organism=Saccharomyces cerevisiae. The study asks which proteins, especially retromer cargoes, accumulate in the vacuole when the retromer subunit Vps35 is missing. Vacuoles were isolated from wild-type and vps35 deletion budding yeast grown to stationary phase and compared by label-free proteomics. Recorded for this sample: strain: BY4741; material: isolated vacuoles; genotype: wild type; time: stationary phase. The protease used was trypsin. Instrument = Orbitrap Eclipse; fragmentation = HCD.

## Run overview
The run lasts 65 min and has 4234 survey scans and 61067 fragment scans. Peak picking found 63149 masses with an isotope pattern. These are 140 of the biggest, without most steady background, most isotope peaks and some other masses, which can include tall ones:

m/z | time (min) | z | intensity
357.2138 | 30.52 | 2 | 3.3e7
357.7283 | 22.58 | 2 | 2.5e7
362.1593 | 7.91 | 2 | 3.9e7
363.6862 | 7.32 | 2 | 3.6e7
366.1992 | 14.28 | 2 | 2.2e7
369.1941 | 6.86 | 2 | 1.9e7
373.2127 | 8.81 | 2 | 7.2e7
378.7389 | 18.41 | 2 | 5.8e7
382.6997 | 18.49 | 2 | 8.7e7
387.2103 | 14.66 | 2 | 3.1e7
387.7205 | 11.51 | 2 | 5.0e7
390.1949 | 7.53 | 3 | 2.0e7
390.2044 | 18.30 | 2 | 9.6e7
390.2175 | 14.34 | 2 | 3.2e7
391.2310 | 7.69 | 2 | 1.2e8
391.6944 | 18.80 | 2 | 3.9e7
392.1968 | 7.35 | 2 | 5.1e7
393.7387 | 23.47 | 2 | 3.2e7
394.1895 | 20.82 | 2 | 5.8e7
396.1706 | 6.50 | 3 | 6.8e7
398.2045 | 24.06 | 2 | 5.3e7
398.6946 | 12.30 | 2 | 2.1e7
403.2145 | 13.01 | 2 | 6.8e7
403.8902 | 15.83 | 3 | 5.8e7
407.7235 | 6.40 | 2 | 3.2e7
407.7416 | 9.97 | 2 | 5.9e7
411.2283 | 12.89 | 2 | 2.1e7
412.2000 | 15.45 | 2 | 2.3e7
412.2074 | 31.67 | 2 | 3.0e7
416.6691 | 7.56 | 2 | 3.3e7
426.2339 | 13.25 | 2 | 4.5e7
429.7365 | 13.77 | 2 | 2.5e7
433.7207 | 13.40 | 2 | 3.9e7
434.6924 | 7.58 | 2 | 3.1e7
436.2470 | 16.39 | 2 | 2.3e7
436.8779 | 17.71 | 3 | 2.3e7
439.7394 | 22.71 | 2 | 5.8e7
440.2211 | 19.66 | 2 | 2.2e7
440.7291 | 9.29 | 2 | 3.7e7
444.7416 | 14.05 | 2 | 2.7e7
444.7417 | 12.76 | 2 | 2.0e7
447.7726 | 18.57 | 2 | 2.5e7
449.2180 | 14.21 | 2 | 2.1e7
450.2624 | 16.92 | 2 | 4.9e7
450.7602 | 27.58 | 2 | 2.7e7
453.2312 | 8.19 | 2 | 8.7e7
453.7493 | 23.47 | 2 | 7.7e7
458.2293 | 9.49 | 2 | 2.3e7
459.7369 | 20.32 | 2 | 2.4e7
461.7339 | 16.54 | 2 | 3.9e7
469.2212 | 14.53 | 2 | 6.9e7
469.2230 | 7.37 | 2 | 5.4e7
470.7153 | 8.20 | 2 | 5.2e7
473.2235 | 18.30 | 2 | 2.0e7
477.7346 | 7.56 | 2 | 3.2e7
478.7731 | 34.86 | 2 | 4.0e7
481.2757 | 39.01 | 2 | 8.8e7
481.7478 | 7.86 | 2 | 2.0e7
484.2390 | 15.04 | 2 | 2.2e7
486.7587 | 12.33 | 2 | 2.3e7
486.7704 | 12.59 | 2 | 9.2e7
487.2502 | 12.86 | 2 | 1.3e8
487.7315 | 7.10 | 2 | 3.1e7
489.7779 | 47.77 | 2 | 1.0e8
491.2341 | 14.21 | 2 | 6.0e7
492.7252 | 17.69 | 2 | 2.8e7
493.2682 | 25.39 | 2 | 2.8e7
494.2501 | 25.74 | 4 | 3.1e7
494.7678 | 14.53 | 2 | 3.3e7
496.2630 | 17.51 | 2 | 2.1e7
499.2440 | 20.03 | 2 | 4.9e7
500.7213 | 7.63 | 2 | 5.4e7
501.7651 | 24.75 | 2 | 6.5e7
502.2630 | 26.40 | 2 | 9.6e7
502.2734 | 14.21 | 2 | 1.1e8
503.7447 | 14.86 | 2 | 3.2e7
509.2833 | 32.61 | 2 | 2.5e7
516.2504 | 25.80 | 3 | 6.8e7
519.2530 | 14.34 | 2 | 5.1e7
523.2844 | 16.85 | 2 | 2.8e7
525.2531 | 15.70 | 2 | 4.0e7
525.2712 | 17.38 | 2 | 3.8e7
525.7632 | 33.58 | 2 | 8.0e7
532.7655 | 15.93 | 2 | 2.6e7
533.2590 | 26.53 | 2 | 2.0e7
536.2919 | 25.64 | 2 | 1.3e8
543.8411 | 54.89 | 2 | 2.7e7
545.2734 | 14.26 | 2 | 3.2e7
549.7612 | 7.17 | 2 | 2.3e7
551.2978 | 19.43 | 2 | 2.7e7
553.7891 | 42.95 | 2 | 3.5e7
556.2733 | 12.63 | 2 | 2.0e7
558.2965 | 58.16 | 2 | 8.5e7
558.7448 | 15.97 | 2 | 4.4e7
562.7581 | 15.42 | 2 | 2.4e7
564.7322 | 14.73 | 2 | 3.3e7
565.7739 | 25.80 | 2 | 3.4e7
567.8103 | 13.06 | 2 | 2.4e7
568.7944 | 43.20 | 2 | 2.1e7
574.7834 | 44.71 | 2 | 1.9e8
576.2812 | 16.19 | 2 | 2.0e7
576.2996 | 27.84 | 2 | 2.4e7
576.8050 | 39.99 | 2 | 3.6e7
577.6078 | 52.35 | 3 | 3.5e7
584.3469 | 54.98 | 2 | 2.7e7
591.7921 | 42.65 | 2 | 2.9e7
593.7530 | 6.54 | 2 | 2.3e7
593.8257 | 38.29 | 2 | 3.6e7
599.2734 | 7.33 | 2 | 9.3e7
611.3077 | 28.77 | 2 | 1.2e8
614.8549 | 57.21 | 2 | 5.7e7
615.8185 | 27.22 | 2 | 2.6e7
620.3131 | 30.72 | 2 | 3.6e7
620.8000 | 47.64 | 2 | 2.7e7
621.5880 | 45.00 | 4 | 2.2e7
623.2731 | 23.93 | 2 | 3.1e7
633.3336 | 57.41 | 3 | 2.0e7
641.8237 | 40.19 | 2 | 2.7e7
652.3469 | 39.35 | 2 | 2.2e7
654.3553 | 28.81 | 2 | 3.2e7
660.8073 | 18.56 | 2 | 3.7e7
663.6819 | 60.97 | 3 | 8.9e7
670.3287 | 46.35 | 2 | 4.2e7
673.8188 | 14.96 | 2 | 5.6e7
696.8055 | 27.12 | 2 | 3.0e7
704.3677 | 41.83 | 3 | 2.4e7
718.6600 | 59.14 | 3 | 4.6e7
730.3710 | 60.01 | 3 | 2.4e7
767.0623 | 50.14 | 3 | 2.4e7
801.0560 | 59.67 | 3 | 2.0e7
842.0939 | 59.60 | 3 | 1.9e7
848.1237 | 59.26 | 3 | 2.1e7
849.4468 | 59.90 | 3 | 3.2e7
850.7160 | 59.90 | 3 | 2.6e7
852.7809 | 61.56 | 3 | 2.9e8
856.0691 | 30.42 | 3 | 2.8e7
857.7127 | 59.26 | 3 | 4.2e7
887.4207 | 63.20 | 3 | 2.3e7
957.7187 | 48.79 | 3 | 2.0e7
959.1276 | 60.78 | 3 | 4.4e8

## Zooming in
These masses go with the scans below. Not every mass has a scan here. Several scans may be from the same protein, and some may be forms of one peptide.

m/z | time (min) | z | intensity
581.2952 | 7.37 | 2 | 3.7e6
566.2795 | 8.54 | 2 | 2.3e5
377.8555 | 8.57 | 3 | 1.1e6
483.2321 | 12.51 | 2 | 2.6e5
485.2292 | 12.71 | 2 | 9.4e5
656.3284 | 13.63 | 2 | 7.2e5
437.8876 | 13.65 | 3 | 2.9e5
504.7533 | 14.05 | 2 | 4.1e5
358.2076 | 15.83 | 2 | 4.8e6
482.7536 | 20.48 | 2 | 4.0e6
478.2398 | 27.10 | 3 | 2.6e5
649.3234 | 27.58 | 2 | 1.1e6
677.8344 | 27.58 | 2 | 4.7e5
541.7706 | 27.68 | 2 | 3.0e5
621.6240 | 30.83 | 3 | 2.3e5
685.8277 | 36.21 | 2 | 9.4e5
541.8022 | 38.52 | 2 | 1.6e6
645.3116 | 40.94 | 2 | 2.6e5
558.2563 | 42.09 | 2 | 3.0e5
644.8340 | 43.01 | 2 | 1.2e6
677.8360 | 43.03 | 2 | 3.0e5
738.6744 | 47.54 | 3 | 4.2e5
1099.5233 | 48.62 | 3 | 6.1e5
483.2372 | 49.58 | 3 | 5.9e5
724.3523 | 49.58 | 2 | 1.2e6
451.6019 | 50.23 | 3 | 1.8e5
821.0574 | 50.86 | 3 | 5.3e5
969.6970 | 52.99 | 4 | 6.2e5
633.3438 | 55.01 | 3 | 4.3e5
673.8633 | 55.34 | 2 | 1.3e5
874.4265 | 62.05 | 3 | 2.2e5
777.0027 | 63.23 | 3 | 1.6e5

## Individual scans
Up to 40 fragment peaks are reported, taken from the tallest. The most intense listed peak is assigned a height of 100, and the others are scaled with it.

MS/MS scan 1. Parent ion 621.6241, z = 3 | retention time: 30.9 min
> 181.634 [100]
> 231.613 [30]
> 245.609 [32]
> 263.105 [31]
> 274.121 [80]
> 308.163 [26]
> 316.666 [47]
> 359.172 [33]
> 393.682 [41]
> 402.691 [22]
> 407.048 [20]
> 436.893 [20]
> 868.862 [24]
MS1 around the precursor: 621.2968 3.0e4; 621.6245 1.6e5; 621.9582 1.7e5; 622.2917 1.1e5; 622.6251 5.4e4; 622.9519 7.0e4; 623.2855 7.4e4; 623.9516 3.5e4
Candidate: HGTGHGIGSFLNVHEGPM(ox)
Match confidence: 70%
Next best: none
Source protein: Putative Xaa-Pro aminopeptidase FRA1 (FRA1, Q07825), if the peptide is right
Peak labels: 263.105 -> y2, 245.609 -> b5++, 274.121 -> b6++, 359.172 -> b8++, 402.691 -> b9++, 393.682 -> b9-H2O++

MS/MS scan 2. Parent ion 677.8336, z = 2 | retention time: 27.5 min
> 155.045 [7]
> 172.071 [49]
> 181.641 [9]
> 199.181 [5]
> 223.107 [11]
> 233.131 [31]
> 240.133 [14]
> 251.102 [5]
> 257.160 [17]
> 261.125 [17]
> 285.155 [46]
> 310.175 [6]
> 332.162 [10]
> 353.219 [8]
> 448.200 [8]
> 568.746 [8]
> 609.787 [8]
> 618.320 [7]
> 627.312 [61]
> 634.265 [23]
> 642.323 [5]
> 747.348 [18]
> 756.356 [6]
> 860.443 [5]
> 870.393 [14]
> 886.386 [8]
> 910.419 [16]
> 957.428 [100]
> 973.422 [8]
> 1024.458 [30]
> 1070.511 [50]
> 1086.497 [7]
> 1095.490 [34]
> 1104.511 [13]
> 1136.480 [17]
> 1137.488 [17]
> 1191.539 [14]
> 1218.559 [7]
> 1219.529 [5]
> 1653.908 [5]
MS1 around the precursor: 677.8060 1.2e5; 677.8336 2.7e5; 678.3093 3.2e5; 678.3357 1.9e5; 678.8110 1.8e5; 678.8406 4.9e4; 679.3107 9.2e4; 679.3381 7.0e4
Candidate: GNIISNEPGYYK
Match confidence: 99%
Next best: none
Source protein: Putative Xaa-Pro aminopeptidase FRA1 (FRA1, Q07825)
Peak labels: 310.175 -> y2, 627.312 -> y5, 756.356 -> y6, 870.393 -> y7, 957.428 -> y8, 1070.511 -> y9, 172.071 -> b2, 285.155 -> b3, 155.045 -> b2-NH3, 257.160 -> a3

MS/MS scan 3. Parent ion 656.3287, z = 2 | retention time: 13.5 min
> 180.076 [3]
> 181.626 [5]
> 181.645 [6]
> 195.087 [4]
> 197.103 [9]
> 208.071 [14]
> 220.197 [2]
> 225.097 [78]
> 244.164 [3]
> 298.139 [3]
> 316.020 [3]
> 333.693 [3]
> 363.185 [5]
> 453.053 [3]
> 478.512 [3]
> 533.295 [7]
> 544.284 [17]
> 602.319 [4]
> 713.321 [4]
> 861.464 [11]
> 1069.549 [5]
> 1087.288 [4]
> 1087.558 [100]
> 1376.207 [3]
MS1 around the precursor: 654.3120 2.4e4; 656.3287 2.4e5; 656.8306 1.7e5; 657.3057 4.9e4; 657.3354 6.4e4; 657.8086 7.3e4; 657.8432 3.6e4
Candidate: SHPEAGSIGISEK
Match confidence: 85%
Next best: none
Source protein: Glutathione reductase (GLR1, P41921)
Peak labels: 363.185 -> y3, 533.295 -> y5, 861.464 -> y9, 1087.558 -> y11, 544.284 -> y11++, 225.097 -> b2, 1069.549 -> y11-H2O, 197.103 -> a2, 298.139 -> int(PEA)

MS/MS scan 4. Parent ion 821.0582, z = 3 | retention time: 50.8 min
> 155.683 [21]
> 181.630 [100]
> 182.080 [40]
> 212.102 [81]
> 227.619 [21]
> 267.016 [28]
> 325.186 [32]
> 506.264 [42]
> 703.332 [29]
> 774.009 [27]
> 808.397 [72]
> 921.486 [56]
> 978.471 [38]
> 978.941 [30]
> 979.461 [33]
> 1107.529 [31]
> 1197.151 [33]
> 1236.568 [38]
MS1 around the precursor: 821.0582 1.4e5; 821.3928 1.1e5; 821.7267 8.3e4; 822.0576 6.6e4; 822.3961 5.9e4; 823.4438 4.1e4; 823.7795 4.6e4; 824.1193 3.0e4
Candidate: LNSHDQIIADEYQNTNVPNIY
Match confidence: 90%
Next best: none
Source protein: Glutathione reductase (GLR1, P41921)
Peak labels: 182.080 -> y1, 506.264 -> y4, 808.397 -> b7, 921.486 -> b8, 1107.529 -> b10, 1236.568 -> b11, 978.471 -> b17++, 212.102 -> int(PN), 325.186 -> int(PNI)

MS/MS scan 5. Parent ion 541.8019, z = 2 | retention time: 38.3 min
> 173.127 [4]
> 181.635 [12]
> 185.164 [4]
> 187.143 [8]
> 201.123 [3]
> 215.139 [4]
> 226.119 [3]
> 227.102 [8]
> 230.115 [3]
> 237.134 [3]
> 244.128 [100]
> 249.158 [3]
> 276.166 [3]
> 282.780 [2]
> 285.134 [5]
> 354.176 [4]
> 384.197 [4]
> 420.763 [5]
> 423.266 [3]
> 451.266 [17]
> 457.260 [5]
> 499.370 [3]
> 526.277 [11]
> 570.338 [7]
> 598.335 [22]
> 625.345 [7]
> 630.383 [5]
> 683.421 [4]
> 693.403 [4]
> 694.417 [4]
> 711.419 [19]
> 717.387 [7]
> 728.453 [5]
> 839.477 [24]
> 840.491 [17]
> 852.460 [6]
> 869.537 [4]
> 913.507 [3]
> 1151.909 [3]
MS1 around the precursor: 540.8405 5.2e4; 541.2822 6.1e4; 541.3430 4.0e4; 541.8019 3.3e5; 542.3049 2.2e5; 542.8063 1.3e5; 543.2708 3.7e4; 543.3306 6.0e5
Candidate: TIVHFLQPQ
Match confidence: 99%
Next best: none
Source protein: Putative Xaa-Pro aminopeptidase FRA1 (FRA1, Q07825)
Peak labels: 244.128 -> y2, 215.139 -> b2, 451.266 -> b4, 598.335 -> b5, 711.419 -> b6, 839.477 -> b7, 226.119 -> y2-H2O, 227.102 -> y2-NH3, 354.176 -> y3-H2O, 693.403 -> b6-H2O, 187.143 -> a2, 570.338 -> a5, 683.421 -> a6, 237.134 -> int(VH), 285.134 -> int(HF), 526.277 -> int(HFLQ)

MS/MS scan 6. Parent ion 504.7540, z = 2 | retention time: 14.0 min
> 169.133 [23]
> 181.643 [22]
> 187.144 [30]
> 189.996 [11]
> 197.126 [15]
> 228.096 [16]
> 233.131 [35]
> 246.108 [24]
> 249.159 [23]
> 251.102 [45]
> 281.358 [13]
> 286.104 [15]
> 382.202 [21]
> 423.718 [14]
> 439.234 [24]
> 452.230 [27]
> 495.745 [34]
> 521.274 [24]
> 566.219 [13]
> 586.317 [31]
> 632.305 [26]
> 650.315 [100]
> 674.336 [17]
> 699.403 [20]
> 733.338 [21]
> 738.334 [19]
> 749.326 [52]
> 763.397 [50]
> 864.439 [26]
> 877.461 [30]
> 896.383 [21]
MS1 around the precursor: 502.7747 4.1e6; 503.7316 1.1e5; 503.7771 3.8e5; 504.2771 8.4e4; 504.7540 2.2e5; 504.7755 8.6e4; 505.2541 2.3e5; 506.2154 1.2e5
Candidate: SGTLEM(ox)NLK
Match confidence: 99%
Next best: none
Source protein: Cell wall mannoprotein HSP150 (HSP150, P32478) (or a close relative)
Peak labels: 521.274 -> y4, 650.315 -> y5, 763.397 -> y6, 382.202 -> y6++, 864.439 -> y7, 246.108 -> b3, 586.317 -> y5-CH4SO, 632.305 -> y5-H2O, 699.403 -> y6-CH4SO, 423.718 -> y7-H2O++, 452.230 -> y8-H2O++, 228.096 -> b3-H2O, 495.745 -> parent-H2O++

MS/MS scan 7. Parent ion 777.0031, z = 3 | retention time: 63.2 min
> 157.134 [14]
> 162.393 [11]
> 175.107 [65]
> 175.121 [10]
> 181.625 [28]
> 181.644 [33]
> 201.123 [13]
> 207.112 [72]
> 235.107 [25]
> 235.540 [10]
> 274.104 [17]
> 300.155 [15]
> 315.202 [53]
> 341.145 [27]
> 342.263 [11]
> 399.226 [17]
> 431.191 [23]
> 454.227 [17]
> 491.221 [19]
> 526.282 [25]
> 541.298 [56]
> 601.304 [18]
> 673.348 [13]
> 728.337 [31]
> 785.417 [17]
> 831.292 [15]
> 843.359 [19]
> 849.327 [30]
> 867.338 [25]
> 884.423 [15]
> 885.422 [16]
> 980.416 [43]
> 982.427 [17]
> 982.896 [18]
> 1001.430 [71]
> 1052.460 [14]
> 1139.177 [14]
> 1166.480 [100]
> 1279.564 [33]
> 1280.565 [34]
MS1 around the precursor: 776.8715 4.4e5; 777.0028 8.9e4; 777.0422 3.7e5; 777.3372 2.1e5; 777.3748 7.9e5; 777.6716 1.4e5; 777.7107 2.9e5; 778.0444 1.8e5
Candidate: no peptide assigned

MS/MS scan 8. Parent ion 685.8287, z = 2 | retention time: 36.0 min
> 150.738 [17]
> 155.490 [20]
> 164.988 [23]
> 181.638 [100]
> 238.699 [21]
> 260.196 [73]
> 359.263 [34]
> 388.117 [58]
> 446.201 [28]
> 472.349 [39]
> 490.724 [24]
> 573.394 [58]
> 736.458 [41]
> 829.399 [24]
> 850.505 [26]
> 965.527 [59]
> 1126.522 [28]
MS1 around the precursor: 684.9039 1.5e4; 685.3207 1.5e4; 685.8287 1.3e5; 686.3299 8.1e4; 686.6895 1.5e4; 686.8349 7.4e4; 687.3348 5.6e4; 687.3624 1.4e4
Candidate: EEM(ox)DNYTLVLK
Match confidence: 99%
Next best: none
Source protein: Putative Xaa-Pro aminopeptidase FRA1 (FRA1, Q07825)
Peak labels: 260.196 -> y2, 359.263 -> y3, 472.349 -> y4, 573.394 -> y5, 736.458 -> y6, 850.505 -> y7, 965.527 -> y8, 388.117 -> b3-H2O

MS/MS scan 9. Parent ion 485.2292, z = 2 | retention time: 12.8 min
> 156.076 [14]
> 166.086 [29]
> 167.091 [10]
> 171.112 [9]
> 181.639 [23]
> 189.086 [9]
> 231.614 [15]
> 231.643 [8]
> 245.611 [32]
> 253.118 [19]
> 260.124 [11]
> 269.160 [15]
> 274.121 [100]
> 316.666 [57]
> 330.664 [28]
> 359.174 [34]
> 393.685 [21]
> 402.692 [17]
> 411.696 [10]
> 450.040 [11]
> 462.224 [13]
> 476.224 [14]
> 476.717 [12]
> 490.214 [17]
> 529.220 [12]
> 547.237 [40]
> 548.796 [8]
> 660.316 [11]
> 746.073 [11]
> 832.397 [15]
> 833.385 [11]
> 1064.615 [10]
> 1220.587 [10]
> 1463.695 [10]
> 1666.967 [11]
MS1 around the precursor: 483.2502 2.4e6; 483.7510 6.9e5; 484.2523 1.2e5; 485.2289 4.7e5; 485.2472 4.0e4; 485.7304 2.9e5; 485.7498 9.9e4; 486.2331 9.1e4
Candidate: HGTGHGIGSF
Match confidence: 99%
Next best: none
Source protein: Putative Xaa-Pro aminopeptidase FRA1 (FRA1, Q07825)
Peak labels: 166.086 -> y1, 253.118 -> y2, 832.397 -> y9, 490.214 -> b5, 245.611 -> b5++, 547.237 -> b6, 274.121 -> b6++, 660.316 -> b7, 330.664 -> b7++, 359.174 -> b8++, 402.692 -> b9++, 529.220 -> b6-H2O, 393.685 -> b9-H2O++, 167.091 -> a2, 476.224 -> parent-H2O++, 476.717 -> parent-NH3++, 171.112 -> int(GI)

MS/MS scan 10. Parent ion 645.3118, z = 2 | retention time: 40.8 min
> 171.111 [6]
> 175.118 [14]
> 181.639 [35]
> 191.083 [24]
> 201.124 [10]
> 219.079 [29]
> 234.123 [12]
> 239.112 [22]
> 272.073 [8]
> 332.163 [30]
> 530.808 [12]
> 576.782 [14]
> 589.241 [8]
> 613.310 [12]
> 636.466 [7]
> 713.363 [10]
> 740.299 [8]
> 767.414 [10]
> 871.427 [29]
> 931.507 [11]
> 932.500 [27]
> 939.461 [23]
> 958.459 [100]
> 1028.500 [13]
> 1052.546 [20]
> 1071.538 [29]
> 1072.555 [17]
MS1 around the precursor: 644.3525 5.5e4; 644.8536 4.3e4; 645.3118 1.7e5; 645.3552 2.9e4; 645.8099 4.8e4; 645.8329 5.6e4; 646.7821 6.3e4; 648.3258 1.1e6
Candidate: M(ox)ALSGTYFLDR
Match confidence: 99%
Next best: none
Source protein: 1-acyl-sn-glycerol-3-phosphate acyltransferase (SLC1, P33333)
Peak labels: 175.118 -> y1, 713.363 -> y5, 871.427 -> y7, 958.459 -> y8, 1071.538 -> y9, 219.079 -> b2, 332.163 -> b3, 191.083 -> a2, 613.310 -> parent-CH4SO++, 201.124 -> int(LS)

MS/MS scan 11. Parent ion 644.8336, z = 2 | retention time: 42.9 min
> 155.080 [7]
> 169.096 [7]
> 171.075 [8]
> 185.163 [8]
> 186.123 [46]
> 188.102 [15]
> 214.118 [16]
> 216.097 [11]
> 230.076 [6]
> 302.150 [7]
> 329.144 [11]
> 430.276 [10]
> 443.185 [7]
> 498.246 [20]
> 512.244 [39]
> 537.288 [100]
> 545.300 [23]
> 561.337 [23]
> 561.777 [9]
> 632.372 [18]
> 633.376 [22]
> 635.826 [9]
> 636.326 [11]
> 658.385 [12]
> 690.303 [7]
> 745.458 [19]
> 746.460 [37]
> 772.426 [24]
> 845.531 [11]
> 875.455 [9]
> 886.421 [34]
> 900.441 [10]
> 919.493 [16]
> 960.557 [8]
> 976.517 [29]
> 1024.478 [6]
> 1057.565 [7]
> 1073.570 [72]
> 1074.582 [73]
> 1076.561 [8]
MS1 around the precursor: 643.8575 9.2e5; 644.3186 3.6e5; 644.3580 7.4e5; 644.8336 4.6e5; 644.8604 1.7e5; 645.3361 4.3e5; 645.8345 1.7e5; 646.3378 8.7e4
Candidate: NTPGFNIDAIAR
Match confidence: 99%
Next best: none
Source protein: Putative Xaa-Pro aminopeptidase FRA1 (FRA1, Q07825)
Peak labels: 430.276 -> y4, 545.300 -> y5, 658.385 -> y6, 772.426 -> y7, 919.493 -> y8, 976.517 -> y9, 1073.570 -> y10, 537.288 -> y10++, 216.097 -> b2, 188.102 -> a2, 635.826 -> parent-H2O++, 155.080 -> int(PG), 302.150 -> int(PGF), 636.326 -> parent-H2O++ 13C, 1074.582 -> y10 13C

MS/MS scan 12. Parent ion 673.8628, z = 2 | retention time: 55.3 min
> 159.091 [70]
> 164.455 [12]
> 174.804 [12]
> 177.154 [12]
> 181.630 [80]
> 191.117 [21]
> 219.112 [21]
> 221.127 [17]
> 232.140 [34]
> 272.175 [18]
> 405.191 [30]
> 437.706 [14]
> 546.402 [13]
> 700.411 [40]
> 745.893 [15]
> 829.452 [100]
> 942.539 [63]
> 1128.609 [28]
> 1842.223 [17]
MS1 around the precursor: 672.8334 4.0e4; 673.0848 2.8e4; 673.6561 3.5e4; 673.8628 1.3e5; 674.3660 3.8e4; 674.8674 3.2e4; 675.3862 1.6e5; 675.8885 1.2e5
Candidate: FAWLEQQLVGR
Match confidence: 99%
Next best: none
Source protein: Putative Xaa-Pro aminopeptidase FRA1 (FRA1, Q07825)
Peak labels: 232.140 -> y2, 700.411 -> y6, 829.452 -> y7, 942.539 -> y8, 1128.609 -> y9, 219.112 -> b2, 405.191 -> b3, 191.117 -> a2, 159.091 -> immonium W

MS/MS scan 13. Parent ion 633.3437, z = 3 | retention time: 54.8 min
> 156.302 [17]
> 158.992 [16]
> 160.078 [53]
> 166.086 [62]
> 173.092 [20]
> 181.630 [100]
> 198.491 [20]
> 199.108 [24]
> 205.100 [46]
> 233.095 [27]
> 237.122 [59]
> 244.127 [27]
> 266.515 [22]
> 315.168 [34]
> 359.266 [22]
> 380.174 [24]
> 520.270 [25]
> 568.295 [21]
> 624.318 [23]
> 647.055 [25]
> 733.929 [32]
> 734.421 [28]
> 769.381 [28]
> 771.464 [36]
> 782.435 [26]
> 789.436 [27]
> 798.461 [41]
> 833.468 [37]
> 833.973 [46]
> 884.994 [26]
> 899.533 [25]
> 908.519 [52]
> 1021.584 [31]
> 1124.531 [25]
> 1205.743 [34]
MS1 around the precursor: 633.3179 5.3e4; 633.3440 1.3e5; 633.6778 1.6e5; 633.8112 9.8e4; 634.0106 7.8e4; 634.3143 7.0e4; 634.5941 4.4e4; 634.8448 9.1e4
Candidate: MTAQNFAIIHSPIDVLK
Match confidence: 90%
Next best: none
Source protein: Putative Xaa-Pro aminopeptidase FRA1 (FRA1, Q07825)
Peak labels: 359.266 -> y3, 771.464 -> y7, 908.519 -> y8, 1021.584 -> y9, 1205.743 -> y11, 733.929 -> y13++, 833.468 -> y15++, 233.095 -> b2, 789.436 -> y14-NH3++, 205.100 -> a2, 833.973 -> y15++ 13C

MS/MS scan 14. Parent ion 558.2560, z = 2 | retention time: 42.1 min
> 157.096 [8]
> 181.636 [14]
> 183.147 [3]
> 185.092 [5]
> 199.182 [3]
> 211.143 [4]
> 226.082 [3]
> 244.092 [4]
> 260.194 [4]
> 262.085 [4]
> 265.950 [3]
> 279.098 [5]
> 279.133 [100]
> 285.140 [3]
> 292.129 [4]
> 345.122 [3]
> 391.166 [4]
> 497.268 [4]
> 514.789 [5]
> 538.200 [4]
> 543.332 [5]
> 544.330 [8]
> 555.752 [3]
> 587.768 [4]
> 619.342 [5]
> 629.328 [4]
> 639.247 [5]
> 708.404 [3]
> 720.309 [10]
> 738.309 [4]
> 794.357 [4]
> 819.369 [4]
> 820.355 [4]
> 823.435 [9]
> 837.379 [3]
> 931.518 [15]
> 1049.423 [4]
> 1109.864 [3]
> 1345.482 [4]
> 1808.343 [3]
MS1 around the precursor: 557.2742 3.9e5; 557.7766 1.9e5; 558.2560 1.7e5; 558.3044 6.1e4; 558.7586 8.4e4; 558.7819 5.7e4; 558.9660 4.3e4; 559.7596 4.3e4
Candidate: FENM(ox)TVVPY
Match confidence: 99%
Next best: none
Source protein: Putative Xaa-Pro aminopeptidase FRA1 (FRA1, Q07825)
Peak labels: 279.133 -> y2, 391.166 -> b3, 538.200 -> b4, 639.247 -> b5, 738.309 -> b6, 837.379 -> b7, 720.309 -> b6-H2O, 819.369 -> b7-H2O, 820.355 -> b7-NH3, 226.082 -> int(EN-H2O), 244.092 -> int(EN), 262.085 -> int(NM(ox))

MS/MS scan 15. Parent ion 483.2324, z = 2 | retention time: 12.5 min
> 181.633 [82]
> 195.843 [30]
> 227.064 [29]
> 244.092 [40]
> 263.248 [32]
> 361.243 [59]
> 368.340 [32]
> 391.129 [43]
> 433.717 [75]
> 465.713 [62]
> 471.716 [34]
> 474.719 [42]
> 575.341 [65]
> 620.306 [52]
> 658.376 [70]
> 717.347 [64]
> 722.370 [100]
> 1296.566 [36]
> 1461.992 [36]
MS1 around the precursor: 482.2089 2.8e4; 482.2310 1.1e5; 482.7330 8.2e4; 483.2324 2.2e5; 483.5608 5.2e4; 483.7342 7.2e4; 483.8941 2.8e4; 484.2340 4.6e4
Candidate: DQM(ox)VDTLK
Match confidence: 90%
Next best: none
Source protein: 1-acyl-sn-glycerol-3-phosphate acyltransferase (SLC1, P33333)
Peak labels: 361.243 -> y3, 575.341 -> y5, 722.370 -> y6, 244.092 -> b2, 391.129 -> b3, 658.376 -> y6-CH4SO, 227.064 -> b2-NH3, 474.719 -> parent-NH3++

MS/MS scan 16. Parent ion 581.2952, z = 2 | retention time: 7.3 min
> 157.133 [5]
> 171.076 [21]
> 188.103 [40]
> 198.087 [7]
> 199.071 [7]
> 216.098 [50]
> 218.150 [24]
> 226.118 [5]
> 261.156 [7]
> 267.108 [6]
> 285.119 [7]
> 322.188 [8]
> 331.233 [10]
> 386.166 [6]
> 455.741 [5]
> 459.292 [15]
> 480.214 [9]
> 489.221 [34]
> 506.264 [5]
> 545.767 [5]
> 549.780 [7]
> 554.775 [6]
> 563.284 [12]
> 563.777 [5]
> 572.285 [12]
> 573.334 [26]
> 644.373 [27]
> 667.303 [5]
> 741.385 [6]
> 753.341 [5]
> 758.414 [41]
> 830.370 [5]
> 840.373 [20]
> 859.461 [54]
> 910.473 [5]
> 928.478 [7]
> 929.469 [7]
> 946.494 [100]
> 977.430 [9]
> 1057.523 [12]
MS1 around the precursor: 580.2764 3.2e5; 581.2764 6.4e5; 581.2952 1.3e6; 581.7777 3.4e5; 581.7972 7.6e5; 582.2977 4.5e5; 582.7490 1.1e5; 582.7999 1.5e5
Candidate: NTSTNANGAIAK
Match confidence: 99%
Next best: none
Source protein: Putative Xaa-Pro aminopeptidase FRA1 (FRA1, Q07825)
Peak labels: 218.150 -> y2, 331.233 -> y3, 459.292 -> y5, 573.334 -> y6, 644.373 -> y7, 758.414 -> y8, 859.461 -> y9, 946.494 -> y10, 216.098 -> b2, 741.385 -> y8-NH3, 928.478 -> y10-H2O, 929.469 -> y10-NH3, 198.087 -> b2-H2O, 199.071 -> b2-NH3, 285.119 -> b3-H2O, 386.166 -> b4-H2O, 188.103 -> a2, 572.285 -> parent-H2O++

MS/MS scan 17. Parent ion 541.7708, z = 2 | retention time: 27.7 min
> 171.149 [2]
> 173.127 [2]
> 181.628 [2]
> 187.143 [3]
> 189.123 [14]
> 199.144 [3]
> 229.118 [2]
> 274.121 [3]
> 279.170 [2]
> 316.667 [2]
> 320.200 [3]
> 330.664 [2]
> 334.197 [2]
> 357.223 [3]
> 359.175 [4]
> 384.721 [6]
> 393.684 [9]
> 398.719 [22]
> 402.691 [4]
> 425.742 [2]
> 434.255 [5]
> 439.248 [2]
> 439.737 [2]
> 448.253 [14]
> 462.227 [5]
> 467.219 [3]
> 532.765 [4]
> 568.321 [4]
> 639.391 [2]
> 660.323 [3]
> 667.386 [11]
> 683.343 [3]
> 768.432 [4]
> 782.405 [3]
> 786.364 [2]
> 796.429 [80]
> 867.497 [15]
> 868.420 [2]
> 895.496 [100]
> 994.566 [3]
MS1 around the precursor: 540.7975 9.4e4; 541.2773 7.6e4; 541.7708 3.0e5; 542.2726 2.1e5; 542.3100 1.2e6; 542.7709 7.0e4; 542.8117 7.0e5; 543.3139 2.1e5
Compared with scan 9, this peptide measures about 113.08 Da heavier. The peaks in common include scan 9's b6++, b7, b7++, b8++ and b9++. Shifted by that mass: scan 9's y1 to 279.170 (y2 here).
Candidate: HGTGHGIGSFL
Match confidence: 65%
Next best: none
Source protein: Putative Xaa-Pro aminopeptidase FRA1 (FRA1, Q07825), if the peptide is right
Peak labels: 279.170 -> y2, 274.121 -> b6++, 660.323 -> b7, 330.664 -> b7++, 359.175 -> b8++, 402.691 -> b9++, 786.364 -> b9-H2O, 393.684 -> b9-H2O++, 467.219 -> b10-H2O++, 532.765 -> parent-H2O++

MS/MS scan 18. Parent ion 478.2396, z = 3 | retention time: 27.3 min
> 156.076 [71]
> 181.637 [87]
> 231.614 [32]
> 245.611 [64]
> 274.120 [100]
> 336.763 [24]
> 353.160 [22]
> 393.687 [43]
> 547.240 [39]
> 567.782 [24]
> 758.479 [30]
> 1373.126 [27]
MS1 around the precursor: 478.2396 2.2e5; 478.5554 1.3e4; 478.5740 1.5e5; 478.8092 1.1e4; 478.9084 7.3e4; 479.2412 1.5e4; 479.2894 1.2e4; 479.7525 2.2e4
Compared with scan 9, this peptide measures about 463.25 Da heavier. Recurring here: that scan's b5++, b6 and b6++.
Candidate: HGTGHGIGSFLNVH
Match confidence: 80%
Next best: none
Source protein: Putative Xaa-Pro aminopeptidase FRA1 (FRA1, Q07825), if the peptide is right
Peak labels: 156.076 -> y1, 353.160 -> b4, 245.611 -> b5++, 547.240 -> b6, 274.120 -> b6++, 393.687 -> b9-H2O++

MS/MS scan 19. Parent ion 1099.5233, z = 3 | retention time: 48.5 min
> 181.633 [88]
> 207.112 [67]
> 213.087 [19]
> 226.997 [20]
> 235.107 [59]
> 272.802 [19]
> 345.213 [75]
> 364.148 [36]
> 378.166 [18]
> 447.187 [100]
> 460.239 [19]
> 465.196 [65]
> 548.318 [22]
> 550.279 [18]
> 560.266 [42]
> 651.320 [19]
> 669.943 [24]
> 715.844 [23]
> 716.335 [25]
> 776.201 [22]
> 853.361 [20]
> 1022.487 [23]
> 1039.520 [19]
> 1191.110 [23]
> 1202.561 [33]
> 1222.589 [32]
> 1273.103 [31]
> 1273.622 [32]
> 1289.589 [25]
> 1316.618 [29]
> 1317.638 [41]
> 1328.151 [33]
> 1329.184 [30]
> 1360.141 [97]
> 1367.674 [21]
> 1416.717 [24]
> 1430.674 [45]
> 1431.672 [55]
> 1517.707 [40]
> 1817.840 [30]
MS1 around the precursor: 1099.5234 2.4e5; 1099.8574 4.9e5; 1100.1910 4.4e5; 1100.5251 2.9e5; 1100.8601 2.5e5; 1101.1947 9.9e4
Candidate: SFETISSTGSNAAIIHYSPPVENSSM(ox)IDPTK
Match confidence: 90%
Next best: none
Source protein: Putative Xaa-Pro aminopeptidase FRA1 (FRA1, Q07825)
Peak labels: 345.213 -> y3, 460.239 -> y4, 1430.674 -> y13, 715.844 -> y13++, 1517.707 -> y14, 1817.840 -> y16, 1022.487 -> y18++, 1222.589 -> y23++, 1273.103 -> y24++, 1316.618 -> y25++, 1360.141 -> y26++, 235.107 -> b2, 364.148 -> b3, 465.196 -> b4, 447.187 -> b4-H2O, 560.266 -> b5-H2O, 207.112 -> a2, 213.087 -> int(DP), 378.166 -> int(FET), 1431.672 -> y13 13C

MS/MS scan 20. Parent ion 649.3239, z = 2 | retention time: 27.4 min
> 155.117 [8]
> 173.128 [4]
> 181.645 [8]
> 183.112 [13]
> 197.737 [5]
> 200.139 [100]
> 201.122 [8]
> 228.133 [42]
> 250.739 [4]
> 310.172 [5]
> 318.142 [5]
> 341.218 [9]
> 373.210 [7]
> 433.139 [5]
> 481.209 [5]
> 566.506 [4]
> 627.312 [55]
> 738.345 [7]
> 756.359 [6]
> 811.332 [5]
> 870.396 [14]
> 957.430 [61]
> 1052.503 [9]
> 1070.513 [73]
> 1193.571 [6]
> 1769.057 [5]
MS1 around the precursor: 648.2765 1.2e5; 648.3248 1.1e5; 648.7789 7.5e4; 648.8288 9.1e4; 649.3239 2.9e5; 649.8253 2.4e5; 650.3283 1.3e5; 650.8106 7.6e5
Compared with scan 2, this peptide measures about 57.02 Da lighter. The two peak together, so the shorter may have broken off the longer in the ion source. Recurring here: scan 2's y2, y5, y6, y7, y8 and y9. Moved by the same mass: scan 2's b3 to 228.133 (b2 here).
Candidate: NIISNEPGYYK
Match confidence: 99%
Next best: none
Source protein: Putative Xaa-Pro aminopeptidase FRA1 (FRA1, Q07825)
Peak labels: 310.172 -> y2, 627.312 -> y5, 756.359 -> y6, 870.396 -> y7, 957.430 -> y8, 1070.513 -> y9, 228.133 -> b2, 341.218 -> b3, 738.345 -> y6-H2O, 1052.503 -> y9-H2O, 200.139 -> a2, 173.128 -> int(IS-CO), 183.112 -> int(IS-H2O), 201.122 -> int(IS), 318.142 -> int(PGY), 481.209 -> int(PGYY)

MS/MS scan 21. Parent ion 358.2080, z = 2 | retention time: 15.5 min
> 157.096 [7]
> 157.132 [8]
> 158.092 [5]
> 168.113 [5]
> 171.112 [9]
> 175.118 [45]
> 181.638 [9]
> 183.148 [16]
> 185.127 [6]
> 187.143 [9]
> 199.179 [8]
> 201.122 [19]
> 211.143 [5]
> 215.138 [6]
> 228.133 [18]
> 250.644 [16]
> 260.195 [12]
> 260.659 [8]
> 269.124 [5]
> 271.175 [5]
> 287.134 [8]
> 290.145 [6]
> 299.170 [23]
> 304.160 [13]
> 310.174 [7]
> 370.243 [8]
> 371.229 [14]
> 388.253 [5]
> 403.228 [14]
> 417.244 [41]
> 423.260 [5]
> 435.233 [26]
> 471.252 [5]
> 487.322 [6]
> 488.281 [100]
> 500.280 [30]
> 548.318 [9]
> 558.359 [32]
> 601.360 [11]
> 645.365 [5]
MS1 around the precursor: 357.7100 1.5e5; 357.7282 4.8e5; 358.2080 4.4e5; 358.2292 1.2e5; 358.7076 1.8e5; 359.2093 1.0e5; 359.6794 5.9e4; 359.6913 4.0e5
Candidate: GGLALER
Match confidence: 95%
Next best: none
Source protein: Putative Xaa-Pro aminopeptidase FRA1 (FRA1, Q07825)
Peak labels: 175.118 -> y1, 304.160 -> y2, 417.244 -> y3, 488.281 -> y4, 601.360 -> y5, 228.133 -> b3, 299.170 -> b4, 158.092 -> y1-NH3, 287.134 -> y2-NH3, 471.252 -> y4-NH3, 271.175 -> a4, 157.132 -> int(LA-CO), 171.112 -> int(GL), 185.127 -> int(LA)

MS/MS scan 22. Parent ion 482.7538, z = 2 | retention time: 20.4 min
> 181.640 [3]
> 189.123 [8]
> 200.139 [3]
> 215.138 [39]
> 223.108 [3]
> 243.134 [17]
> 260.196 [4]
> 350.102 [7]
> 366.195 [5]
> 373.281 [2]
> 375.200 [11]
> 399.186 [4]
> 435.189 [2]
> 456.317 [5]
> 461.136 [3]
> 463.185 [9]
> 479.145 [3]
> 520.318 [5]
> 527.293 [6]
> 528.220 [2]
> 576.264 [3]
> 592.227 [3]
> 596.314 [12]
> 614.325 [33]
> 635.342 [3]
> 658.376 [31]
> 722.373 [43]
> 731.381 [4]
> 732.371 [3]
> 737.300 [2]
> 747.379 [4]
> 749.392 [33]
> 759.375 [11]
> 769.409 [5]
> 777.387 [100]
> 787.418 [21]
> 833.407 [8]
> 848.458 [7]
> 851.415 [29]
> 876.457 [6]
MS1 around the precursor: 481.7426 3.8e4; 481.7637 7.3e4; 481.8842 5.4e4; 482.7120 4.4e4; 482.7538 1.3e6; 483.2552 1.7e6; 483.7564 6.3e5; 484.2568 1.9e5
Candidate: IESDM(ox)LIK
Match confidence: 99%
Next best: none
Source protein: Putative Xaa-Pro aminopeptidase FRA1 (FRA1, Q07825)
Peak labels: 260.196 -> y2, 373.281 -> y3, 520.318 -> y4, 635.342 -> y5, 722.373 -> y6, 851.415 -> y7, 243.134 -> b2, 592.227 -> b5, 456.317 -> y4-CH4SO, 658.376 -> y6-CH4SO, 787.418 -> y7-CH4SO, 833.407 -> y7-H2O, 215.138 -> a2, 350.102 -> int(SDM(ox)), 463.185 -> int(SDM(ox)L), 479.145 -> int(ESDM(ox))

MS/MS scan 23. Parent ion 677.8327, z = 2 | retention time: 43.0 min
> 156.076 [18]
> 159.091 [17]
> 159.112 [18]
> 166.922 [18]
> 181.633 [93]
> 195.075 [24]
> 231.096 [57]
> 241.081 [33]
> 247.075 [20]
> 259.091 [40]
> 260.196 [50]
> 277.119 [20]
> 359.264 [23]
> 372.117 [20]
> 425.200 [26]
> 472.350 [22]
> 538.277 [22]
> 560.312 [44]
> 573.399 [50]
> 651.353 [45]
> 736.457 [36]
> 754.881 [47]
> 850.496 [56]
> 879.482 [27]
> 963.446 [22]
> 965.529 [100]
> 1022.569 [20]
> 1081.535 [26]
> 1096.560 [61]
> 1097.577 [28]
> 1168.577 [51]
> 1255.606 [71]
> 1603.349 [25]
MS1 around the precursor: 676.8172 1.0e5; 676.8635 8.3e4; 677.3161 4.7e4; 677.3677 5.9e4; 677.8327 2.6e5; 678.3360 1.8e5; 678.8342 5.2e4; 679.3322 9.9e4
Compared with scan 8, this peptide measures about 15.99 Da lighter. Shared peaks include scan 8's y2, y3, y4, y5, y6, y7 and y8.
Candidate: EEMDNYTLVLK
Match confidence: 99%
Next best: none
Source protein: Putative Xaa-Pro aminopeptidase FRA1 (FRA1, Q07825)
Peak labels: 260.196 -> y2, 359.264 -> y3, 472.350 -> y4, 573.399 -> y5, 736.457 -> y6, 850.496 -> y7, 965.529 -> y8, 1096.560 -> y9, 259.091 -> b2, 241.081 -> b2-H2O, 372.117 -> b3-H2O, 231.096 -> a2, 247.075 -> int(MD)
Another precursor seems to contribute: VSSSDLDLLYDK (2+), giving 425.200 -> y3, 879.482 -> y7, 1081.535 -> y9, 1255.606 -> y11

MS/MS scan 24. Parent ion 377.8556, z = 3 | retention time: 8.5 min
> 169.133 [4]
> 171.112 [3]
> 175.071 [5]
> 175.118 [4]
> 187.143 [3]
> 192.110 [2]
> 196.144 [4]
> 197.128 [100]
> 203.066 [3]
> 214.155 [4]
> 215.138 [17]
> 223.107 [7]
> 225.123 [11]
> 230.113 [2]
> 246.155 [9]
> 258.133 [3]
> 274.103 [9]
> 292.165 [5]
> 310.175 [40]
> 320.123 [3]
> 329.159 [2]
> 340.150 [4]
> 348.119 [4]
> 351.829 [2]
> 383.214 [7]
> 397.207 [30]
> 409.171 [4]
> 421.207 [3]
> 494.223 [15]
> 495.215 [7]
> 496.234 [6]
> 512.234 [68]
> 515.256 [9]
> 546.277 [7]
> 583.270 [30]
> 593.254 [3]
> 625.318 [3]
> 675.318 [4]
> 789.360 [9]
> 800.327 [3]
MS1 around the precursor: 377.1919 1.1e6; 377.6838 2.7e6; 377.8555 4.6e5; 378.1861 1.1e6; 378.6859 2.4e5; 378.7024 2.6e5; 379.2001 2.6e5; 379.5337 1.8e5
Candidate: TQINEYHAR
Match confidence: 90%
Next best: none
Source protein: Putative Xaa-Pro aminopeptidase FRA1 (FRA1, Q07825)
Peak labels: 175.118 -> y1, 246.155 -> y2, 383.214 -> y3, 192.110 -> y3++, 546.277 -> y4, 675.318 -> y5, 789.360 -> y6, 230.113 -> b2, 329.159 -> y5-H2O++

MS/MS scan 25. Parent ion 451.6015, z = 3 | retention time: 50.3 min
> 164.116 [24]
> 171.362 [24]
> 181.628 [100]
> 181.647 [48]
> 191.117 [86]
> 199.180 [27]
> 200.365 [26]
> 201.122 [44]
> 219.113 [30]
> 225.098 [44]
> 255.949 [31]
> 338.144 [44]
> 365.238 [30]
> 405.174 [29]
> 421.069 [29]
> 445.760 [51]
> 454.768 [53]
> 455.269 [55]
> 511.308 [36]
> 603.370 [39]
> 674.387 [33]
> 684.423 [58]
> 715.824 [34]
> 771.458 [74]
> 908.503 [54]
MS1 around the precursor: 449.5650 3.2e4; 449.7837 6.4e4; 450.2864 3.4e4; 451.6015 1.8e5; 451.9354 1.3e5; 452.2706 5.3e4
Candidate: FAIIHSPIDVLK
Match confidence: 99%
Next best: none
Source protein: Putative Xaa-Pro aminopeptidase FRA1 (FRA1, Q07825)
Peak labels: 684.423 -> y6, 771.458 -> y7, 908.503 -> y8, 454.768 -> y8++, 511.308 -> y9++, 603.370 -> y11++, 219.113 -> b2, 445.760 -> y8-H2O++, 191.117 -> a2, 225.098 -> int(HS), 455.269 -> y8++ 13C

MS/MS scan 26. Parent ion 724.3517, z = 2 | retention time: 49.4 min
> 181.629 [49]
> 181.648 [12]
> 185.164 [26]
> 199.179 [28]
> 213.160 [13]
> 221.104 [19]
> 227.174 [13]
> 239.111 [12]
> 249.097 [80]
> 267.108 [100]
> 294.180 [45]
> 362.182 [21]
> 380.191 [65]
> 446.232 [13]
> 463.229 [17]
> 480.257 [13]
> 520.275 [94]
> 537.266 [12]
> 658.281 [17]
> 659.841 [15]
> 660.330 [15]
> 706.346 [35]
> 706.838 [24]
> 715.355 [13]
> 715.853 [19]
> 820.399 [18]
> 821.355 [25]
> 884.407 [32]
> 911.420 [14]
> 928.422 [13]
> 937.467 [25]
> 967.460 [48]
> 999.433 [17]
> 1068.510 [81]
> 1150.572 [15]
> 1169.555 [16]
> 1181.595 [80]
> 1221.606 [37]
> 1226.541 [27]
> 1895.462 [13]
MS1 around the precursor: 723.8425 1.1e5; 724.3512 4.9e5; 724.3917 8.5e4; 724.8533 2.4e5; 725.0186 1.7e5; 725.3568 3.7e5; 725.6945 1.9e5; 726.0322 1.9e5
Candidate: EHLTFNWPEFK
Match confidence: 99%
Next best: none
Source protein: Glutathione reductase (GLR1, P41921)
Peak labels: 294.180 -> y2, 520.275 -> y4, 706.346 -> y5, 820.399 -> y6, 967.460 -> y7, 1068.510 -> y8, 1181.595 -> y9, 267.108 -> b2, 380.191 -> b3, 928.422 -> b7, 249.097 -> b2-H2O, 362.182 -> b3-H2O, 463.229 -> b4-H2O, 239.111 -> a2, 715.355 -> parent-H2O++, 715.853 -> parent-H2O++ 13C

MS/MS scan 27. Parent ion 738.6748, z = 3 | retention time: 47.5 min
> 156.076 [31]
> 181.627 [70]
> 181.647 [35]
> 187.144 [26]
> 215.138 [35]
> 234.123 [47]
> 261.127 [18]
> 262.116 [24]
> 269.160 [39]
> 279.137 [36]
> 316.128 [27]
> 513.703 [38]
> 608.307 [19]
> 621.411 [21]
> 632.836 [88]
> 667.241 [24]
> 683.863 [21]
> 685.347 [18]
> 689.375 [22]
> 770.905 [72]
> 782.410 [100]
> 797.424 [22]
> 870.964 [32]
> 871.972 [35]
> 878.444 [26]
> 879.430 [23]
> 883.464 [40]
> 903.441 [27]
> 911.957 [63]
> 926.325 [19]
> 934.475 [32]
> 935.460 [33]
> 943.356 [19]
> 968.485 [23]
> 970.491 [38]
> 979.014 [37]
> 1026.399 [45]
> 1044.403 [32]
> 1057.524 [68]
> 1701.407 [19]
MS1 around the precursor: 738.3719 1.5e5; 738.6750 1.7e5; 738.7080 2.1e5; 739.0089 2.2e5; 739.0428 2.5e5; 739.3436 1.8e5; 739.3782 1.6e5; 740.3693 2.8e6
Candidate: NFM(ox)GNSFETISSTGSNAAIIH
Match confidence: 99%
Next best: none
Source protein: Putative Xaa-Pro aminopeptidase FRA1 (FRA1, Q07825)
Peak labels: 156.076 -> y1, 269.160 -> y2, 782.410 -> y8, 883.464 -> y9, 970.491 -> y10, 1057.524 -> y11, 903.441 -> y18++, 262.116 -> b2, 667.241 -> b6, 943.356 -> b8, 1044.403 -> b9, 926.325 -> b8-NH3, 1026.399 -> b9-H2O, 234.123 -> a2

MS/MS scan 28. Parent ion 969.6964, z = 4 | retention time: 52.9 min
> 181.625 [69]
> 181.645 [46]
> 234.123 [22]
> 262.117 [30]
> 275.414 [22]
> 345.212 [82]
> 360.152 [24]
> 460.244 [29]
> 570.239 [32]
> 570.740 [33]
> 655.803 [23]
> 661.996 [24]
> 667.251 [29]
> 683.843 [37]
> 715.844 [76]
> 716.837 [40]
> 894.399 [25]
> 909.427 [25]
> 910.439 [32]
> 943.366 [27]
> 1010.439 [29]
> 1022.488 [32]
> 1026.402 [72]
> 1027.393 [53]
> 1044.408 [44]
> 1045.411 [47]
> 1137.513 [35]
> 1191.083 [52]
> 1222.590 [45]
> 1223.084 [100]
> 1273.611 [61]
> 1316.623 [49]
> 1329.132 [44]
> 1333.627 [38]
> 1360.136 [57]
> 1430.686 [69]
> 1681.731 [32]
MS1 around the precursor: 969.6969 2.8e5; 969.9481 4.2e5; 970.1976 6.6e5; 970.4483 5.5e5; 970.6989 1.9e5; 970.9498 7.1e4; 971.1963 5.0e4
Against scan 19, this peptide measures about 579.21 Da heavier. The peaks in common include that scan's y3, y4, y13, y13++, y18++, y23++, y25++ and y26++. Shifted by that mass: that scan's b3 to 943.366 (b8 here), b4 to 1044.408 (b9 here).
Candidate: NFM(ox)GNSFETISSTGSNAAIIHYSPPVENSSM(ox)IDPTK
Match confidence: 90%
Next best: none
Source protein: Putative Xaa-Pro aminopeptidase FRA1 (FRA1, Q07825)
Peak labels: 345.212 -> y3, 460.244 -> y4, 1137.513 -> y10, 1333.627 -> y12, 1430.686 -> y13, 715.844 -> y13++, 909.427 -> y16++, 1022.488 -> y18++, 1222.590 -> y23++, 1316.623 -> y25++, 1360.136 -> y26++, 262.117 -> b2, 667.251 -> b6, 943.366 -> b8, 1044.408 -> b9, 683.843 -> y13-CH4SO++, 1026.402 -> b9-H2O, 1027.393 -> b9-NH3, 234.123 -> a2, 360.152 -> int(TGSN), 1045.411 -> b9 13C, 1223.084 -> y23++ 13C

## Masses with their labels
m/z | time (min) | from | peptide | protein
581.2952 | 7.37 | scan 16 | NTSTNANGAIAK | FRA1
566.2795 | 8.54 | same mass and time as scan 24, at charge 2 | TQINEYHAR | FRA1
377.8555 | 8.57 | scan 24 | TQINEYHAR | FRA1
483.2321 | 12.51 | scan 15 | DQM(ox)VDTLK | SLC1
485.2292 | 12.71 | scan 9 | HGTGHGIGSF | FRA1
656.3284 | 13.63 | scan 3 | SHPEAGSIGISEK | GLR1
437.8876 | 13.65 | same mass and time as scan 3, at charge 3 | SHPEAGSIGISEK | GLR1
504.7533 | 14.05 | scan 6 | SGTLEM(ox)NLK | HSP150 (or a close relative)
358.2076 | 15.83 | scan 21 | GGLALER | FRA1
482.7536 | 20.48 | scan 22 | IESDM(ox)LIK | FRA1
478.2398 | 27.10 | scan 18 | HGTGHGIGSFLNVH (uncertain) | FRA1, if the peptide is right
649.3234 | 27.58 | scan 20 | NIISNEPGYYK | FRA1
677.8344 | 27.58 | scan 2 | GNIISNEPGYYK | FRA1
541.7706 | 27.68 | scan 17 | HGTGHGIGSFL (uncertain) | FRA1, if the peptide is right
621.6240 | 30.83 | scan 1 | HGTGHGIGSFLNVHEGPM(ox) (uncertain) | FRA1, if the peptide is right
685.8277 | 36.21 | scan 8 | EEM(ox)DNYTLVLK | FRA1
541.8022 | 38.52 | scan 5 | TIVHFLQPQ | FRA1
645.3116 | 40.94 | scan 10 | M(ox)ALSGTYFLDR | SLC1
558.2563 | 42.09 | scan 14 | FENM(ox)TVVPY | FRA1
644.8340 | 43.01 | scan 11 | NTPGFNIDAIAR | FRA1
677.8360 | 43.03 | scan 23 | EEMDNYTLVLK | FRA1
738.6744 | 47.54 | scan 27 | NFM(ox)GNSFETISSTGSNAAIIH | FRA1
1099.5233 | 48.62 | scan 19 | SFETISSTGSNAAIIHYSPPVENSSM(ox)IDPTK | FRA1
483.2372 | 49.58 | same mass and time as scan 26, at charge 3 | EHLTFNWPEFK | GLR1
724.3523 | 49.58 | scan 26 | EHLTFNWPEFK | GLR1
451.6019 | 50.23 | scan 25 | FAIIHSPIDVLK | FRA1
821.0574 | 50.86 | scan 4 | LNSHDQIIADEYQNTNVPNIY | GLR1
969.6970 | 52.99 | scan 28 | NFM(ox)GNSFETISSTGSNAAIIHYSPPVENSSM(ox)IDPTK | FRA1
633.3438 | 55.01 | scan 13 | MTAQNFAIIHSPIDVLK | FRA1
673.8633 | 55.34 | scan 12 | FAWLEQQLVGR | FRA1
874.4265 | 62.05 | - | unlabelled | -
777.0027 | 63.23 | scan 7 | unlabelled | -

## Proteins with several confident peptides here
- Scans 2, 5, 8, 9, 11, 12, 13, 14, 16, 19, 20, 21, 22, 23, 24, 25, 27 and 28: 17 peptides of Putative Xaa-Pro aminopeptidase FRA1 (FRA1, Q07825). These scans cover residues 424-435, 437-453, 479-489, 511-546, 575-592, 598-609, 621-630, 654-665, 673-680, 691-699, 715-723 and 727-735 of its 749 residues. Scans 1, 17 and 18 may belong here too.
- Scans 3, 4 and 26: 3 peptides of Glutathione reductase (GLR1, P41921). These scans cover residues 99-109, 310-330 and 378-390 of its 483 residues.
- Scans 10 and 15: 2 peptides of 1-acyl-sn-glycerol-3-phosphate acyltransferase (SLC1, P33333). These scans cover residues 117-127 and 236-243 of its 303 residues.